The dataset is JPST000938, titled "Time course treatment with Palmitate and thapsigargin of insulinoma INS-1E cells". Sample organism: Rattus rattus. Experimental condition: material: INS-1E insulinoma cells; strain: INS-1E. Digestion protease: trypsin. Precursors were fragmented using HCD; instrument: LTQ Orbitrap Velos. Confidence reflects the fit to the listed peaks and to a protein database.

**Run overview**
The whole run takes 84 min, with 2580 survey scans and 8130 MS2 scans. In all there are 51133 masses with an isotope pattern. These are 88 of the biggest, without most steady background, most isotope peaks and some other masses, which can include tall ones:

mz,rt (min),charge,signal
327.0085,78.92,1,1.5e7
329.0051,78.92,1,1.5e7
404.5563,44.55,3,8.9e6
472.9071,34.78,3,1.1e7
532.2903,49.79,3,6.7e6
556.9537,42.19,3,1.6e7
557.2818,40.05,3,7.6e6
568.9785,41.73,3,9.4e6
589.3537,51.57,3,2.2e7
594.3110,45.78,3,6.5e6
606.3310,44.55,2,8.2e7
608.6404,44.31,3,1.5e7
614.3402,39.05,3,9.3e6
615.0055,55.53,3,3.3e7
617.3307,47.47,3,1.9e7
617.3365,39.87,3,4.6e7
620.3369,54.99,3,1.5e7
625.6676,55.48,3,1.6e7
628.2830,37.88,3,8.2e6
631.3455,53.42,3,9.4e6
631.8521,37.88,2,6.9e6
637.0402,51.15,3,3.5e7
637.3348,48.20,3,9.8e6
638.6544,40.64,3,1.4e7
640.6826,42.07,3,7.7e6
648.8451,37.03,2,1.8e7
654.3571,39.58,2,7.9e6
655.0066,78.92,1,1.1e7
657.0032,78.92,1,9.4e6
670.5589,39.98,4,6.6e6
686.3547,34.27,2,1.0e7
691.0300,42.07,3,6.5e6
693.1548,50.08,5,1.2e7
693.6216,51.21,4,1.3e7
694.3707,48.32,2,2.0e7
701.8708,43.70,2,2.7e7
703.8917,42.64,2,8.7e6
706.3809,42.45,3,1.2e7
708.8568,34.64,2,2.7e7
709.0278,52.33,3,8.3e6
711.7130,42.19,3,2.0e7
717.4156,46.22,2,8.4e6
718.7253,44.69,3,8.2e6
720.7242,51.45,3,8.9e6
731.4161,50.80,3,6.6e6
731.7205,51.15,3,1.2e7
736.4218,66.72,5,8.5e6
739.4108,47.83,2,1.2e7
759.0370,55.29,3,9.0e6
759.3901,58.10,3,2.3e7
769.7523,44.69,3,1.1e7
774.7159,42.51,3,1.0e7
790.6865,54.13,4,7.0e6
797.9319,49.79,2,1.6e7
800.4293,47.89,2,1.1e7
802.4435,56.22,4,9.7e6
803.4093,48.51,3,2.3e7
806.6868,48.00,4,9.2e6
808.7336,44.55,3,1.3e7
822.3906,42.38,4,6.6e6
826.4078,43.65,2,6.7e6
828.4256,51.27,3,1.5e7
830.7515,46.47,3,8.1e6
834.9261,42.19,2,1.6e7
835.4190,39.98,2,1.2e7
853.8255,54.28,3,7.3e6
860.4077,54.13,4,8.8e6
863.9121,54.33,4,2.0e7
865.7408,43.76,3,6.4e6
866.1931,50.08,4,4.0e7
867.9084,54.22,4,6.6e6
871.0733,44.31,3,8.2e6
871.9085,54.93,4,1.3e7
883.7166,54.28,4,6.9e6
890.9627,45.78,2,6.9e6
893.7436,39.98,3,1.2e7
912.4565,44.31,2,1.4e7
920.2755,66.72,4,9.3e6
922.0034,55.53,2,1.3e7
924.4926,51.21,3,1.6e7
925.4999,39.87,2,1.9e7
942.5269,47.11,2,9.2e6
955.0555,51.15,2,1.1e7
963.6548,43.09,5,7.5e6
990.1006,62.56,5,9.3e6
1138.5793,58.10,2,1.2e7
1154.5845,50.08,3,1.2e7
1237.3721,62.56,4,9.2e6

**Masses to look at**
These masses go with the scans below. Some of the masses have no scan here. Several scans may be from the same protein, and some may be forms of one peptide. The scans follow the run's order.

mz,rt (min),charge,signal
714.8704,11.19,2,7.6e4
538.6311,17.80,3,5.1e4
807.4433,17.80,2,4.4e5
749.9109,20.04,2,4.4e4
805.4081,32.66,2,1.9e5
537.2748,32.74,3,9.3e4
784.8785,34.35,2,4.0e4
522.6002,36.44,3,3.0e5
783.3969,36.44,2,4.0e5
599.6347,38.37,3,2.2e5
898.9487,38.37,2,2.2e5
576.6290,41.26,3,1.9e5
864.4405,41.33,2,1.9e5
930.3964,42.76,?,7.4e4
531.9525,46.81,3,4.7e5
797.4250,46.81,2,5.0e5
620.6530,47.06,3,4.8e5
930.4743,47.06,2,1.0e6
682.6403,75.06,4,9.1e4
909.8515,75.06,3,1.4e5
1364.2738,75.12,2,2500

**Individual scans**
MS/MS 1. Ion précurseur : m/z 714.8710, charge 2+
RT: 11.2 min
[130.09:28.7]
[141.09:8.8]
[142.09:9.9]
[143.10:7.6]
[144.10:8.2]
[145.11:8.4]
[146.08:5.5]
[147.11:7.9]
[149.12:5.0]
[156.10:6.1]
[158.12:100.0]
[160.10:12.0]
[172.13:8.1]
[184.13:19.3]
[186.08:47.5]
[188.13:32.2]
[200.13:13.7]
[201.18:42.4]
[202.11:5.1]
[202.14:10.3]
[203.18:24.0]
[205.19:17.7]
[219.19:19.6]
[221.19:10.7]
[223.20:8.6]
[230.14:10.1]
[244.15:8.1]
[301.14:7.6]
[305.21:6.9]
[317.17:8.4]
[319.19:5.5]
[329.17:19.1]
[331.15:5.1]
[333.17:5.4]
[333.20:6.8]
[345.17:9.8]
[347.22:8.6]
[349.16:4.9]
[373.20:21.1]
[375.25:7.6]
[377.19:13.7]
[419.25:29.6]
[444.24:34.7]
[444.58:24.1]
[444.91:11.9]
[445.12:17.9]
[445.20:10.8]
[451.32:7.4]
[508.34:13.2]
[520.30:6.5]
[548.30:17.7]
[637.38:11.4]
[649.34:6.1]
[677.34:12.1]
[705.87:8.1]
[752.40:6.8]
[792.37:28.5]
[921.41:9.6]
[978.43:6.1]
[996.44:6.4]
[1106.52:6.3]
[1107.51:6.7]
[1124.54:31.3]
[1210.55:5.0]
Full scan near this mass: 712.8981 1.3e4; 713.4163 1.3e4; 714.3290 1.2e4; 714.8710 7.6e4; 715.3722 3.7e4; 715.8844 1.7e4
Peak identities: intact tag = 305.21, b1 = 419.25, y1 = 451.32, y2 = 508.34, a2 = 520.30, b2 = 548.30, y3 = 637.38, a3 = 649.34, b3 = 677.34, parent-18^2 = 705.87, y4 = 752.40, b4 = 792.37, b5 = 921.41, b6 = 978.43
First choice: [+304.2054]-NEEDEGK[+304.2054]
Estimated probability: 99%
Source protein: a variant or close relative of Heterogeneous nuclear ribonucleoprotein D0 (Hnrnpd, Q9JJ54, Rattus norvegicus)

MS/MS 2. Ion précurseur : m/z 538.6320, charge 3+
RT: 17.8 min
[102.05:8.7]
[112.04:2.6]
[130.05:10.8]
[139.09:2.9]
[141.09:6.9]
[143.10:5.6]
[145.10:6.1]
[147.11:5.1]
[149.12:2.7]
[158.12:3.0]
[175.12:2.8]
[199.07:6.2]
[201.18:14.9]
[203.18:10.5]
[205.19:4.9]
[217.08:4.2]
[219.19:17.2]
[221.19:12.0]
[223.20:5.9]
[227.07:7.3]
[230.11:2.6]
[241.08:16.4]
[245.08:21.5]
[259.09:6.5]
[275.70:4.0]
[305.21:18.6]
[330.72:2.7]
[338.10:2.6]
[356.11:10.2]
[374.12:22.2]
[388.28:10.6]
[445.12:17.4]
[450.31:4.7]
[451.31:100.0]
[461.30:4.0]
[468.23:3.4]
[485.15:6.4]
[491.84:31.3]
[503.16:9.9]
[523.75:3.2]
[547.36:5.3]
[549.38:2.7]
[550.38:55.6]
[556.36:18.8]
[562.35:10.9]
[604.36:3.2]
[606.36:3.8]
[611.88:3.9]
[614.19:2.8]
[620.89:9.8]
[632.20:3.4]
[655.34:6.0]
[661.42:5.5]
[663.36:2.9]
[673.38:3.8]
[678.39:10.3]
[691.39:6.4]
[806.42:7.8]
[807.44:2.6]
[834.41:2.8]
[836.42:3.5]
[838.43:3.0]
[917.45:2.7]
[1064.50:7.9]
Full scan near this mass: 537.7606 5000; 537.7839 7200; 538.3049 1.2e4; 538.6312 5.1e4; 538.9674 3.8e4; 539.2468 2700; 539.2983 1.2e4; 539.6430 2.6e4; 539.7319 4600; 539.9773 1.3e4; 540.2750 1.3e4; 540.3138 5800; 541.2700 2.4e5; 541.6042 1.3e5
Peak identities: a1 = 102.05, b1 = 130.05, internal ED-28 = 217.08, internal ED-18 = 227.07, b2-18 = 241.08, internal ED = 245.08, b2 = 259.09, y2^2 = 275.70, intact tag = 305.21, b3-18 = 356.11, b3 = 374.12, y1 = 451.31, b4-18 = 485.15, y3^2 = 491.84, b4 = 503.16, b6-18^2 = 523.75, y4-18^2 = 547.36, y2 = 550.38, y4^2 = 556.36, internal EK[+304.2054] = 562.35, y5-18^2 = 611.88, b5-18 = 614.19, y5^2 = 620.89, b5 = 632.20, internal EK[+304.2054]V = 661.42, internal EEK[+304.2054]-18 = 673.38, y6^2 = 678.39, internal EEK[+304.2054] = 691.39, internal DEEK[+304.2054] = 806.42, parent^2 = 807.44, b6 = 1064.50
First choice: [+42.0106]-SEDEEK[+304.2054]VK[+304.2054]
Estimated probability: 99%
Source protein: Syntaxin-17 (Stx17, Q9Z158, Rattus norvegicus)

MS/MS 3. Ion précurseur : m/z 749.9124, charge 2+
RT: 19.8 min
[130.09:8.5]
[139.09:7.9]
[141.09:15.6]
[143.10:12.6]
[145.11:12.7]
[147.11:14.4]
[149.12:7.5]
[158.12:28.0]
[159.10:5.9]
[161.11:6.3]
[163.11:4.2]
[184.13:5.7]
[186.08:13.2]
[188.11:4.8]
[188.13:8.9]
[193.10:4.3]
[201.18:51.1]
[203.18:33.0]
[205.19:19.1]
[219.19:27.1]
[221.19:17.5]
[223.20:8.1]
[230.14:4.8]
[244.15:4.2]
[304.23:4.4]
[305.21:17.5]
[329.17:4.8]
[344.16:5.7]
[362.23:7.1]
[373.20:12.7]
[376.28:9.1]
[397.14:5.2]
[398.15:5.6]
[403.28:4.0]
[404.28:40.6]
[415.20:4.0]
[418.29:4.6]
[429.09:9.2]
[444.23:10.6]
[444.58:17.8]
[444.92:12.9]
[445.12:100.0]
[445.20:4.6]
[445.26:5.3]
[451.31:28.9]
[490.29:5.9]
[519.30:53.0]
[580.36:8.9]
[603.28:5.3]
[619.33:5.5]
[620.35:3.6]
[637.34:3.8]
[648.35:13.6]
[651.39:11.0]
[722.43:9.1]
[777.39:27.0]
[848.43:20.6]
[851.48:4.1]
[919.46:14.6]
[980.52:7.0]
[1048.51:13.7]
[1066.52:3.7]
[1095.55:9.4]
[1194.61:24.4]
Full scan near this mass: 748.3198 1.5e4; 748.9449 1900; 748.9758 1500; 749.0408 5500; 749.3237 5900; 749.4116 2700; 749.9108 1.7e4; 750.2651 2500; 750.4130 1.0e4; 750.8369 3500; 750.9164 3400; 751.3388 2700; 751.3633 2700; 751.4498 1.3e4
Peak identities: intact tag = 305.21, a1 = 376.28, b1 = 404.28, y1 = 451.31, b2 = 519.30, y2 = 580.36, a3 = 620.35, b3 = 648.35, y3 = 651.39, y4 = 722.43, b4 = 777.39, b5 = 848.43, y5 = 851.48, b6 = 919.46, y6 = 980.52, b7 = 1048.51, y7 = 1095.55
First choice: [+304.2054]-VDEEAAEK[+304.2054]
Estimated probability: 99%
Source protein: Tyrosine-protein kinase BAZ1B (Baz1b, A6J0E2, Rattus norvegicus)

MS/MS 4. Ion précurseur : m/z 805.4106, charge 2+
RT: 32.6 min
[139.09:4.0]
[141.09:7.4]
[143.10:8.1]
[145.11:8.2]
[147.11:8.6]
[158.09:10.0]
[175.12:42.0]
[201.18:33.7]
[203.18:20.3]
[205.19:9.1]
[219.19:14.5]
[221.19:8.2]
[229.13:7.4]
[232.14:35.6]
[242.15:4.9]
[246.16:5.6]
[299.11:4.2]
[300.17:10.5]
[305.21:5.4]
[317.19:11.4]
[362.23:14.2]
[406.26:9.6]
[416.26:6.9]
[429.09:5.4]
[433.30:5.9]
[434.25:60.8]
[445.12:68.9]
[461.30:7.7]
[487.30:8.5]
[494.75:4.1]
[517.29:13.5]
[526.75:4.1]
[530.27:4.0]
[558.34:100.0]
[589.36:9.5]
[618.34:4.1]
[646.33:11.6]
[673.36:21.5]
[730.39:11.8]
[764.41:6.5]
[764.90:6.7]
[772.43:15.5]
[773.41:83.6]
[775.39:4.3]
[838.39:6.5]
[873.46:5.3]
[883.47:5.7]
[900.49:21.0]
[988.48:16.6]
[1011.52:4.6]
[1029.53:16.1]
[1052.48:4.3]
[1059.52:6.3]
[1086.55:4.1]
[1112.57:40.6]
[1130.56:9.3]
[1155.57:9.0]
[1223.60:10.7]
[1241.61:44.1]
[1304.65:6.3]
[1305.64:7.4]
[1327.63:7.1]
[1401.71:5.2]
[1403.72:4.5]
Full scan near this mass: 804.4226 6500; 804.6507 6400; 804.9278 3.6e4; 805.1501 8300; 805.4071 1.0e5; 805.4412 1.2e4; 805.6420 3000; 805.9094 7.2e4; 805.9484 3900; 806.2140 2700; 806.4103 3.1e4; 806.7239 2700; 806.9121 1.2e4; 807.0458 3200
Peak identities: y1-17 = 158.09, y1 = 175.12, y2-17 = 229.13, internal AAV = 242.15, y2 = 246.16, y3-17 = 300.17, intact tag = 305.21, y3 = 317.19, a1 = 406.26, y4 = 416.26, b1 = 434.25, y5 = 487.30, b2-64 = 517.29, y6 = 558.34, b3-64 = 646.33, y7 = 673.36, y8 = 772.43, parent-64^2 = 773.41, b4 = 838.39, b5-64 = 873.46, y9-17 = 883.47, y9 = 900.49, b6-64 = 988.48, y10-18 = 1011.52, y10 = 1029.53, b6 = 1052.48, b7-64 = 1059.52, y11-64 = 1112.57, b8-64 = 1130.56
First choice: [+304.2054]-EM[+15.9949]EQVDAAVAAR
Estimated probability: 99%
Source protein: Small G protein signaling modulator 2 (Sgsm2, A0A0U1RS33, Rattus norvegicus)

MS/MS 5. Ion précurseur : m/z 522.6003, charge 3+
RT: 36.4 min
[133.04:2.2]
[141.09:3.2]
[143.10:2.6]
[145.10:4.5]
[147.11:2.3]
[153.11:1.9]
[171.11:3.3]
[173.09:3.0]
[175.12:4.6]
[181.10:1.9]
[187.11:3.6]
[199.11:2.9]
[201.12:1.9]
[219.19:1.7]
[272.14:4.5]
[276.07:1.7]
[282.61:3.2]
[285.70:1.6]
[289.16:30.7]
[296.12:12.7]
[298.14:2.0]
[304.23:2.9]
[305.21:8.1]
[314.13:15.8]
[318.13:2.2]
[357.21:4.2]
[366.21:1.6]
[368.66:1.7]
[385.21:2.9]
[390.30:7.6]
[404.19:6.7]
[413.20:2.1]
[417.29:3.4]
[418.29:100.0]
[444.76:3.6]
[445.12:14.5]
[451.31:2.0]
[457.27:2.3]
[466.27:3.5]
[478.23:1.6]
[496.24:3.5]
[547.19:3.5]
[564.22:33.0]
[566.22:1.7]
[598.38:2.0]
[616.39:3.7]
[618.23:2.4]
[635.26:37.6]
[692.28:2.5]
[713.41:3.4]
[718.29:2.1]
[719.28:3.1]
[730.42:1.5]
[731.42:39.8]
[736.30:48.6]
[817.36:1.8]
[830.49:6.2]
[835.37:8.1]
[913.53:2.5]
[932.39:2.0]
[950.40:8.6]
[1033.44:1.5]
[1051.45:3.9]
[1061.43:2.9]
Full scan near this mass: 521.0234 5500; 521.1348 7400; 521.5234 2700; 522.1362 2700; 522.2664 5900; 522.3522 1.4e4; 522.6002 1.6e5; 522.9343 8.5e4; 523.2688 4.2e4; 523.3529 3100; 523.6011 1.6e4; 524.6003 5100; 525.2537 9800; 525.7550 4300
Peak identities: imm. C(cam) = 133.04, internal TA-28 = 145.10, internal PT-28 = 171.11, internal TA = 173.09, y1 = 175.12, internal PT-18 = 181.10, internal PT = 199.11, internal VT = 201.12, y2-17 = 272.14, internal C[+57.0215]D = 276.07, y4^2 = 282.61, y2 = 289.16, internal PTD-18 = 296.12, intact tag = 305.21, internal PTD = 314.13, y5^2 = 318.13, y6^2 = 368.66, a1 = 390.30, y3 = 404.19, internal PTDV = 413.20, b1 = 418.29, y4-17 = 547.19, y4 = 564.22, b3-18 = 598.38, b3 = 616.39, y5-17 = 618.23, y5 = 635.26, b4-18 = 713.41, y6-18 = 718.29, y6-17 = 719.28, b4 = 731.42, y6 = 736.30, y7-18 = 817.36, b5 = 830.49, y7 = 835.37, b6-18 = 913.53, y8-18 = 932.39, y8 = 950.40, y9-18 = 1033.44, y9 = 1051.45
First choice: [+304.2054]-LPTDVTAC[+57.0215]DNR
Estimated probability: 99%
Source protein: NudC domain-containing protein 1 (Nudcd1, A0A9K3Y8F7, Rattus norvegicus)

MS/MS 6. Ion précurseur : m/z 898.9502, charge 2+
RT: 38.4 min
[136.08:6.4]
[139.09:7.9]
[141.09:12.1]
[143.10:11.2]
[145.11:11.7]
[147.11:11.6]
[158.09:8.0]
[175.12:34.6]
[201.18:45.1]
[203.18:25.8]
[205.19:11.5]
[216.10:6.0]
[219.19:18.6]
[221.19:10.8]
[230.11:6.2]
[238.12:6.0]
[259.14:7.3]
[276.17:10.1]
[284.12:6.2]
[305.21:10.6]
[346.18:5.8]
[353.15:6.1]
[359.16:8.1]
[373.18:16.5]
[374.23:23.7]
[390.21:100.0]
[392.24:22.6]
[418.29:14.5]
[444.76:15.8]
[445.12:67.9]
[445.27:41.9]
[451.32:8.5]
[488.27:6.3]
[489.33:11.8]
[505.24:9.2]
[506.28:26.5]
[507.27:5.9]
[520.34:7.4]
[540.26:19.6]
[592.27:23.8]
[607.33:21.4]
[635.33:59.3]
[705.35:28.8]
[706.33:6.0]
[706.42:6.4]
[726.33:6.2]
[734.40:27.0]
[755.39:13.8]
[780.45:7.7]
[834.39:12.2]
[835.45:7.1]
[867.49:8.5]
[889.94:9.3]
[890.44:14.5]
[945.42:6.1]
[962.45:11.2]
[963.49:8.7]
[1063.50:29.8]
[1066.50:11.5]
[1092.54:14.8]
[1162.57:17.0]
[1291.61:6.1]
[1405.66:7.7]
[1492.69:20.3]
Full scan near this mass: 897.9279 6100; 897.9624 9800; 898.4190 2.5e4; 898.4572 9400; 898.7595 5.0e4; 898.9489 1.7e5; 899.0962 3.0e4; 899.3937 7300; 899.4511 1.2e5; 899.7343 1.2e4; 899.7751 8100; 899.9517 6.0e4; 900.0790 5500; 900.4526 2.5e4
Peak identities: y1-17 = 158.09, y1 = 175.12, internal NT = 216.10, internal TQ = 230.11, y2-17 = 259.14, y2 = 276.17, intact tag = 305.21, internal TQE = 359.16, y3-17 = 373.18, y3 = 390.21, b1 = 392.24, b2-18 = 488.27, y4 = 505.24, b2 = 506.28, y5 = 592.27, a3 = 607.33, b3 = 635.33, y6 = 705.35, b4 = 734.40, y7 = 834.39, b5 = 835.45, parent-18^2 = 889.94, parent-17^2 = 890.44, y8-17 = 945.42, y8 = 962.45, y9 = 1063.50, b7 = 1092.54, y10 = 1162.57, y11 = 1291.61, y12 = 1405.66
First choice: [+304.2054]-SNEVTQEISDNTR
Estimated probability: 99%
Source protein: Mitogen-activated protein kinase kinase kinase kinase 3 (Map4k3, Q924I2, Rattus norvegicus)

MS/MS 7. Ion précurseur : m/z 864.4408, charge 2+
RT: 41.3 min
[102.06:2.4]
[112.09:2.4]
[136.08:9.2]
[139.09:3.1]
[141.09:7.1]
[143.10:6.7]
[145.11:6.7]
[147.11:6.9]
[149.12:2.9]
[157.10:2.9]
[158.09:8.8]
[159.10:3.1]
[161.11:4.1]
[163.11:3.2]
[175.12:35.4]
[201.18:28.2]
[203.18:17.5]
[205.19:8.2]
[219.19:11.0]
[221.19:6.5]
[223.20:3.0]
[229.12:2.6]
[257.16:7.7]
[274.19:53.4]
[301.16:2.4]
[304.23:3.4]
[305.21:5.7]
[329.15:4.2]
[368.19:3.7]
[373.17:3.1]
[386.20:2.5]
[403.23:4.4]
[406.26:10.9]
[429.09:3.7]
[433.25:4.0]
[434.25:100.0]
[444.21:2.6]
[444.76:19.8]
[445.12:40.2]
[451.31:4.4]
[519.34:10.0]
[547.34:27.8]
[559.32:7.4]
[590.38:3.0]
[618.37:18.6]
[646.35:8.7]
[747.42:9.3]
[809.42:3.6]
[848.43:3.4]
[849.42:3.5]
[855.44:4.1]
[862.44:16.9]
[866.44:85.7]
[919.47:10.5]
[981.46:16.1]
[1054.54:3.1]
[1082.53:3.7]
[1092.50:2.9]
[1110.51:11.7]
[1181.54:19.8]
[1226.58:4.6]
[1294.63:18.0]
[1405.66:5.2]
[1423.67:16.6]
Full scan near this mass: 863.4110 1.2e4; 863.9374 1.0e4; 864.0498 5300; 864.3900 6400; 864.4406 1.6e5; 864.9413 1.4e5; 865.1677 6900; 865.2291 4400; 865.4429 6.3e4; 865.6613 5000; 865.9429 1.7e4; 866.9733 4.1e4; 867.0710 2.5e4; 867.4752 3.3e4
Peak identities: imm. E = 102.06, imm. R-17 = 112.09, imm. Y = 136.08, internal GV = 157.10, y1-17 = 158.09, y1 = 175.12, internal VE = 229.12, y2-17 = 257.16, y2 = 274.19, intact tag = 305.21, internal SGVE = 373.17, y3-17 = 386.20, y3 = 403.23, a1 = 406.26, b1 = 434.25, a2 = 519.34, b2 = 547.34, y5 = 559.32, a3 = 590.38, b3 = 618.37, y6 = 646.35, b4 = 747.42, y7 = 809.42, y8-18 = 848.43, y8-17 = 849.42, parent-18^2 = 855.44, b5 = 862.44, y8 = 866.44, b6 = 919.47, y9 = 981.46, a7 = 1054.54, b7 = 1082.53, y10-18 = 1092.50, y10 = 1110.51, y11 = 1181.54, b9 = 1226.58, y12 = 1294.63
First choice: [+304.2054]-ELAEDGYSGVEVR
Estimated probability: 99%
Source protein: Small ribosomal subunit protein uS3 (Rps3, P62909, Rattus norvegicus)

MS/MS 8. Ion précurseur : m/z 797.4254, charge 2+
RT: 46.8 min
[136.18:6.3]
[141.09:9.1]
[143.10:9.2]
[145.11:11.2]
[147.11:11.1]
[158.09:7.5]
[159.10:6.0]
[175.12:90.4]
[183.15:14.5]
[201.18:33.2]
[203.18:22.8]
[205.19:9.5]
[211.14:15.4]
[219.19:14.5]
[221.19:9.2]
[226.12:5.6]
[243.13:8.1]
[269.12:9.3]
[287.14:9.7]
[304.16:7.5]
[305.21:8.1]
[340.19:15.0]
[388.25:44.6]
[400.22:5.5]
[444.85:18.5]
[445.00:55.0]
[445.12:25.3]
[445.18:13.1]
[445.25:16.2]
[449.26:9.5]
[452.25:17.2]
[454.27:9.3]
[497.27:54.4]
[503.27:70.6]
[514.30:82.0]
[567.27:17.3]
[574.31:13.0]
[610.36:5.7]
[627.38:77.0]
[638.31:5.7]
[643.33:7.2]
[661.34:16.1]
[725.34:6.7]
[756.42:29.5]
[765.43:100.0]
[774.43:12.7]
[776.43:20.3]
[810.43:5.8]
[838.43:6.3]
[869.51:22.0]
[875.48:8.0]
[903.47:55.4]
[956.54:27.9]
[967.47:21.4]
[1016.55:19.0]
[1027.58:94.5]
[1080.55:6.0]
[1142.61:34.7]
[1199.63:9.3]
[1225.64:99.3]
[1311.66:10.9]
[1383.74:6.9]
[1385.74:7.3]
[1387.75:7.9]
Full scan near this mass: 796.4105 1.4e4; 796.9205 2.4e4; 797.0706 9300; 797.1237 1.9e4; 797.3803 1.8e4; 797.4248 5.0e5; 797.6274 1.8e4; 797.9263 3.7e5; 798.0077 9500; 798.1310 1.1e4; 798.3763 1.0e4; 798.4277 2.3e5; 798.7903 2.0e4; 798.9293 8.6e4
Peak identities: y1-17 = 158.09, y1 = 175.12, internal IP-28 = 183.15, internal IP = 211.14, internal LE = 243.13, y2-17 = 287.14, y2 = 304.16, intact tag = 305.21, internal EIP = 340.19, y3-17 = 400.22, b1 = 452.25, y4-17 = 497.27, b2-64 = 503.27, y4 = 514.30, b2 = 567.27, b3-64 = 574.31, y5-17 = 610.36, y5 = 627.38, b3 = 638.31, b4-64 = 661.34, b4 = 725.34, y6 = 756.42, parent-64^2 = 765.43, b5-64 = 774.43, a5 = 810.43, b5 = 838.43, y7 = 869.51, b6-64 = 903.47, y8 = 956.54, b6 = 967.47, b7-64 = 1016.55, y9 = 1027.58, b7 = 1080.55, y10 = 1142.61
First choice: [+304.2054]-M[+15.9949]DASLEIPLER
Estimated probability: 99%
Source protein: Integrator complex subunit 13 (Ints13, A0A8I5ZWB2, Rattus norvegicus)

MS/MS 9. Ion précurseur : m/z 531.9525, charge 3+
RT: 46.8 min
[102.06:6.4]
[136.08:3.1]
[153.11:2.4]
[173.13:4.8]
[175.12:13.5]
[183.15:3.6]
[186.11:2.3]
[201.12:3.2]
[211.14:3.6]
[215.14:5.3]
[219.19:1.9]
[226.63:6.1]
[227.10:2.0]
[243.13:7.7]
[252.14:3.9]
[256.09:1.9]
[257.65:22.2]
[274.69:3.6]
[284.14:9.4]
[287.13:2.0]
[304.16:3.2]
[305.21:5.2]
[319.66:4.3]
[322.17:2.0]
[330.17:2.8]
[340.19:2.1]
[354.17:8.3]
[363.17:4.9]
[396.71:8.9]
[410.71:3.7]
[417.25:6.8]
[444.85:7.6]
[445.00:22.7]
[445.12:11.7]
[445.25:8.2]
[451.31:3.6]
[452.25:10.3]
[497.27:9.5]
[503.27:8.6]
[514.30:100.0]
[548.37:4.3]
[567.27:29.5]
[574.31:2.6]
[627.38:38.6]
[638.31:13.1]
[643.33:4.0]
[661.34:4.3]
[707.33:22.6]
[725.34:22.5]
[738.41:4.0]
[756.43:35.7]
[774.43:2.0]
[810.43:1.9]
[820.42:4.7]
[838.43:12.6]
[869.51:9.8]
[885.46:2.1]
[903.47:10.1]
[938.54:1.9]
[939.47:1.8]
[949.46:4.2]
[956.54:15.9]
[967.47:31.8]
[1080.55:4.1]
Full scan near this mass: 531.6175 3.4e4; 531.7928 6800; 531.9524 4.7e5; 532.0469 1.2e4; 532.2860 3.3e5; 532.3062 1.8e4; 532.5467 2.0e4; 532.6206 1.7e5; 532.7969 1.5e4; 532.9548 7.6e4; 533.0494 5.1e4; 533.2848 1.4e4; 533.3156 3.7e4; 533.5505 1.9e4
The same neutral mass as scan 8, at another charge and at about the same time. Recurring here: scan 8's b7, y1, y2, y4, y5, y6, y7 and y8.
Peak identities: imm. E = 102.06, internal SL-28 = 173.13, y1 = 175.12, internal IP-28 = 183.15, internal SL = 201.12, internal IP = 211.14, internal LE-28 = 215.14, internal LE = 243.13, y4^2 = 257.65, y2-17 = 287.13, y2 = 304.16, intact tag = 305.21, internal EIP-18 = 322.17, internal SLE = 330.17, internal EIP = 340.19, y3 = 417.25, b1 = 452.25, y4-17 = 497.27, b2-64 = 503.27, y4 = 514.30, b2 = 567.27, b3-64 = 574.31, y5 = 627.38, b3 = 638.31, b4-64 = 661.34, b4-18 = 707.33, b4 = 725.34, y6-18 = 738.41, y6 = 756.43, b5-64 = 774.43, a5 = 810.43, b5-18 = 820.42, b5 = 838.43, y7 = 869.51, b6-64 = 903.47, y8-18 = 938.54, a6 = 939.47, b6-18 = 949.46, y8 = 956.54, b6 = 967.47, b7 = 1080.55
First choice: [+304.2054]-M[+15.9949]DASLEIPLER
Estimated probability: 99%
Source protein: Integrator complex subunit 13 (Ints13, A0A8I5ZWB2, Rattus norvegicus)

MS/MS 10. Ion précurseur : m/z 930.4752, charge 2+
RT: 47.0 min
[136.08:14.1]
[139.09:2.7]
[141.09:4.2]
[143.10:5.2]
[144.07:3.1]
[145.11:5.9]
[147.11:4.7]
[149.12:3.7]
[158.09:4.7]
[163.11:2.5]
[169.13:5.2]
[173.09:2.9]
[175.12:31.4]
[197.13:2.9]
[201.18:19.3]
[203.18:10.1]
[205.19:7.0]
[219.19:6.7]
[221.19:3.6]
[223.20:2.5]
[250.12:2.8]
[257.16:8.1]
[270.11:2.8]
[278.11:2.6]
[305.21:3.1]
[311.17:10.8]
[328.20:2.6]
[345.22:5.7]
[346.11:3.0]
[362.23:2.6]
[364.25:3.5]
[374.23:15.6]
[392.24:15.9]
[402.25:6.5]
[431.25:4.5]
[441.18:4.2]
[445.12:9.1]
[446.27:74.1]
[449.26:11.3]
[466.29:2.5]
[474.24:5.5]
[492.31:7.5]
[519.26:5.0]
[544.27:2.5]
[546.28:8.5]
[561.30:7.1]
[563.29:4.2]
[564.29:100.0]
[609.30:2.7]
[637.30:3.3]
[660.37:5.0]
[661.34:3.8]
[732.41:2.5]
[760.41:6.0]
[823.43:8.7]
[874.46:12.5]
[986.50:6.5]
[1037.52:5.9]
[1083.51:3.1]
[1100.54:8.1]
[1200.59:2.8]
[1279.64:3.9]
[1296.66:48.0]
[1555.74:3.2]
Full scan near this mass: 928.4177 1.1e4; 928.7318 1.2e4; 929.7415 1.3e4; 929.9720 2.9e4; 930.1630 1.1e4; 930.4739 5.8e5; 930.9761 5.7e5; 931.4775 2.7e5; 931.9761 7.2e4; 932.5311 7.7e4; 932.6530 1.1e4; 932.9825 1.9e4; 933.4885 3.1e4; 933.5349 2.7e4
Peak identities: imm. Y = 136.08, y1-17 = 158.09, internal PV-28 = 169.13, internal TA = 173.09, y1 = 175.12, internal PV = 197.13, internal NY-28 = 250.12, y2-17 = 257.16, internal GDP = 270.11, internal NY = 278.11, intact tag = 305.21, internal PVN = 311.17, y3-17 = 328.20, y3 = 345.22, a1 = 364.25, b1 = 392.24, b2-18 = 431.25, internal NYY = 441.18, y4 = 446.27, b2 = 449.26, internal PVNY = 474.24, y5-17 = 544.27, b3-18 = 546.28, y5 = 561.30, b3 = 564.29, internal PVNYY = 637.30, y6 = 660.37, b4 = 661.34, a5 = 732.41, b5 = 760.41, y7 = 823.43, b6 = 874.46, y8 = 986.50, b7 = 1037.52, y9-17 = 1083.51, y9 = 1100.54, b8 = 1200.59, y11-17 = 1279.64, y11 = 1296.66
First choice: [+304.2054]-SGDPVNYYVDTAVR
Estimated probability: 99%
Source protein: Small ribosomal subunit protein uS3 (Rps3, P62909, Rattus norvegicus)

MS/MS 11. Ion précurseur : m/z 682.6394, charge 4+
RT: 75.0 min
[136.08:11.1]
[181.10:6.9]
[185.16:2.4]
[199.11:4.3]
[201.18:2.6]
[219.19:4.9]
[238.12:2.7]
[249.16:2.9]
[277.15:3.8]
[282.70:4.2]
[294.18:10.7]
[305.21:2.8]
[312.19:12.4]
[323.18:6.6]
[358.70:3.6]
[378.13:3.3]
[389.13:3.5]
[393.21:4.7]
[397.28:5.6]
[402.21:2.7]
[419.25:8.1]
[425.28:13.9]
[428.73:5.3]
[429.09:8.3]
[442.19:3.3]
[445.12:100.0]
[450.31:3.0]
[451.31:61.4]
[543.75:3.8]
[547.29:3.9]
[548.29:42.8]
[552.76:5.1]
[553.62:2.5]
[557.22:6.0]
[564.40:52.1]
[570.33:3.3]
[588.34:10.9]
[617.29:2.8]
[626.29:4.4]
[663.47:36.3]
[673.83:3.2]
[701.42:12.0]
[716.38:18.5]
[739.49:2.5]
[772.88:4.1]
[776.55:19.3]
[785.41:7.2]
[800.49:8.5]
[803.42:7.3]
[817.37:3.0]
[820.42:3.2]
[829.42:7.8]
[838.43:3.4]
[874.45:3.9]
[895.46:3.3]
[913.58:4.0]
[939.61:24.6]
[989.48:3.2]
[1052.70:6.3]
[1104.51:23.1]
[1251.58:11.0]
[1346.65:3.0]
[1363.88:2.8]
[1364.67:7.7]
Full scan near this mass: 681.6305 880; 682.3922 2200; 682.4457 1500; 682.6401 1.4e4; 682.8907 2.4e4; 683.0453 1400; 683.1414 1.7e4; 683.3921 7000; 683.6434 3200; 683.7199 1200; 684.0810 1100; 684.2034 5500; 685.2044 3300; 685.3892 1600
Peak identities: imm. Y = 136.08, internal PT-18 = 181.10, internal PT = 199.11, internal IY-28 = 249.16, internal IY = 277.15, y2^2 = 282.70, internal LPT-18 = 294.18, intact tag = 305.21, internal LPT = 312.19, internal DDF = 378.13, internal SADD = 389.13, b1 = 419.25, internal LPTL = 425.28, internal PASAD = 442.19, y1 = 451.31, b2 = 548.29, internal PASADD = 557.22, y2 = 564.40, internal PTLIY = 588.34, y3 = 663.47, internal PTLIYI = 701.42, b4 = 716.38, y4 = 776.55, b5-18 = 785.41, b5 = 803.42, b6 = 874.45, y5 = 939.61, b7 = 989.48, y6 = 1052.70, b8 = 1104.51, b9 = 1251.58, b10-18 = 1346.65, y9 = 1363.88, b10 = 1364.67
First choice: [+304.2054]-NEPASADDFLPTLIYIVLK[+304.2054]
Estimated probability: 99%
Source protein: RAB guanine nucleotide exchange factor 1 (Rabgef1, A0A8I6ABA8, Rattus norvegicus)

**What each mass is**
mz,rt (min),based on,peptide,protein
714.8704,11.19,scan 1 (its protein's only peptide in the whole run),[+304.2054]-NEEDEGK[+304.2054],a variant or close relative of Hnrnpd (rests on one peptide)
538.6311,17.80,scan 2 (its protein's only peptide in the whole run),[+42.0106]-SEDEEK[+304.2054]VK[+304.2054],Stx17 (rests on one peptide)
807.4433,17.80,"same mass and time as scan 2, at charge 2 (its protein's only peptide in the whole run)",[+42.0106]-SEDEEK[+304.2054]VK[+304.2054],Stx17 (rests on one peptide)
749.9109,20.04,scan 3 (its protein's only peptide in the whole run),[+304.2054]-VDEEAAEK[+304.2054],Baz1b (rests on one peptide)
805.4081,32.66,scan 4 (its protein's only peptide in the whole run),[+304.2054]-EM[+15.9949]EQVDAAVAAR,Sgsm2 (rests on one peptide)
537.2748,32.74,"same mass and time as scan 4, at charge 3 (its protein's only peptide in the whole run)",[+304.2054]-EM[+15.9949]EQVDAAVAAR,Sgsm2 (rests on one peptide)
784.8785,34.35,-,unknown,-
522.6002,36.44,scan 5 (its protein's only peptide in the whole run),[+304.2054]-LPTDVTAC[+57.0215]DNR,Nudcd1 (rests on one peptide)
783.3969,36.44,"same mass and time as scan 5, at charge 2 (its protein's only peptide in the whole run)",[+304.2054]-LPTDVTAC[+57.0215]DNR,Nudcd1 (rests on one peptide)
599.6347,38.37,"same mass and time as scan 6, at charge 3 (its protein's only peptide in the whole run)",[+304.2054]-SNEVTQEISDNTR,Map4k3 (rests on one peptide)
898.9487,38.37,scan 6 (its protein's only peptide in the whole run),[+304.2054]-SNEVTQEISDNTR,Map4k3 (rests on one peptide)
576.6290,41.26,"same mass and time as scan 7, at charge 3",[+304.2054]-ELAEDGYSGVEVR,Rps3
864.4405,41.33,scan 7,[+304.2054]-ELAEDGYSGVEVR,Rps3
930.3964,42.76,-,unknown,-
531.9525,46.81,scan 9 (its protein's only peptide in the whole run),[+304.2054]-M[+15.9949]DASLEIPLER,Ints13 (rests on one peptide)
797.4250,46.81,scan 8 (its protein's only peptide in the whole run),[+304.2054]-M[+15.9949]DASLEIPLER,Ints13 (rests on one peptide)
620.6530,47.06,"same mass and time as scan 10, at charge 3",[+304.2054]-SGDPVNYYVDTAVR,Rps3
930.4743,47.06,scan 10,[+304.2054]-SGDPVNYYVDTAVR,Rps3
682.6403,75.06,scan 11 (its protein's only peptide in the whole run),[+304.2054]-NEPASADDFLPTLIYIVLK[+304.2054],Rabgef1 (rests on one peptide)
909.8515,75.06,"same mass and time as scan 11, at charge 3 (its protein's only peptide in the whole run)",[+304.2054]-NEPASADDFLPTLIYIVLK[+304.2054],Rabgef1 (rests on one peptide)
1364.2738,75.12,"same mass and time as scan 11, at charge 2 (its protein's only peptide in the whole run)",[+304.2054]-NEPASADDFLPTLIYIVLK[+304.2054],Rabgef1 (rests on one peptide)

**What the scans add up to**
- Scans 7 and 10: 2 peptides of Small ribosomal subunit protein uS3 (Rps3, P62909, Rattus norvegicus). These scans cover residues 28-40 and 160-173 of its 243 residues.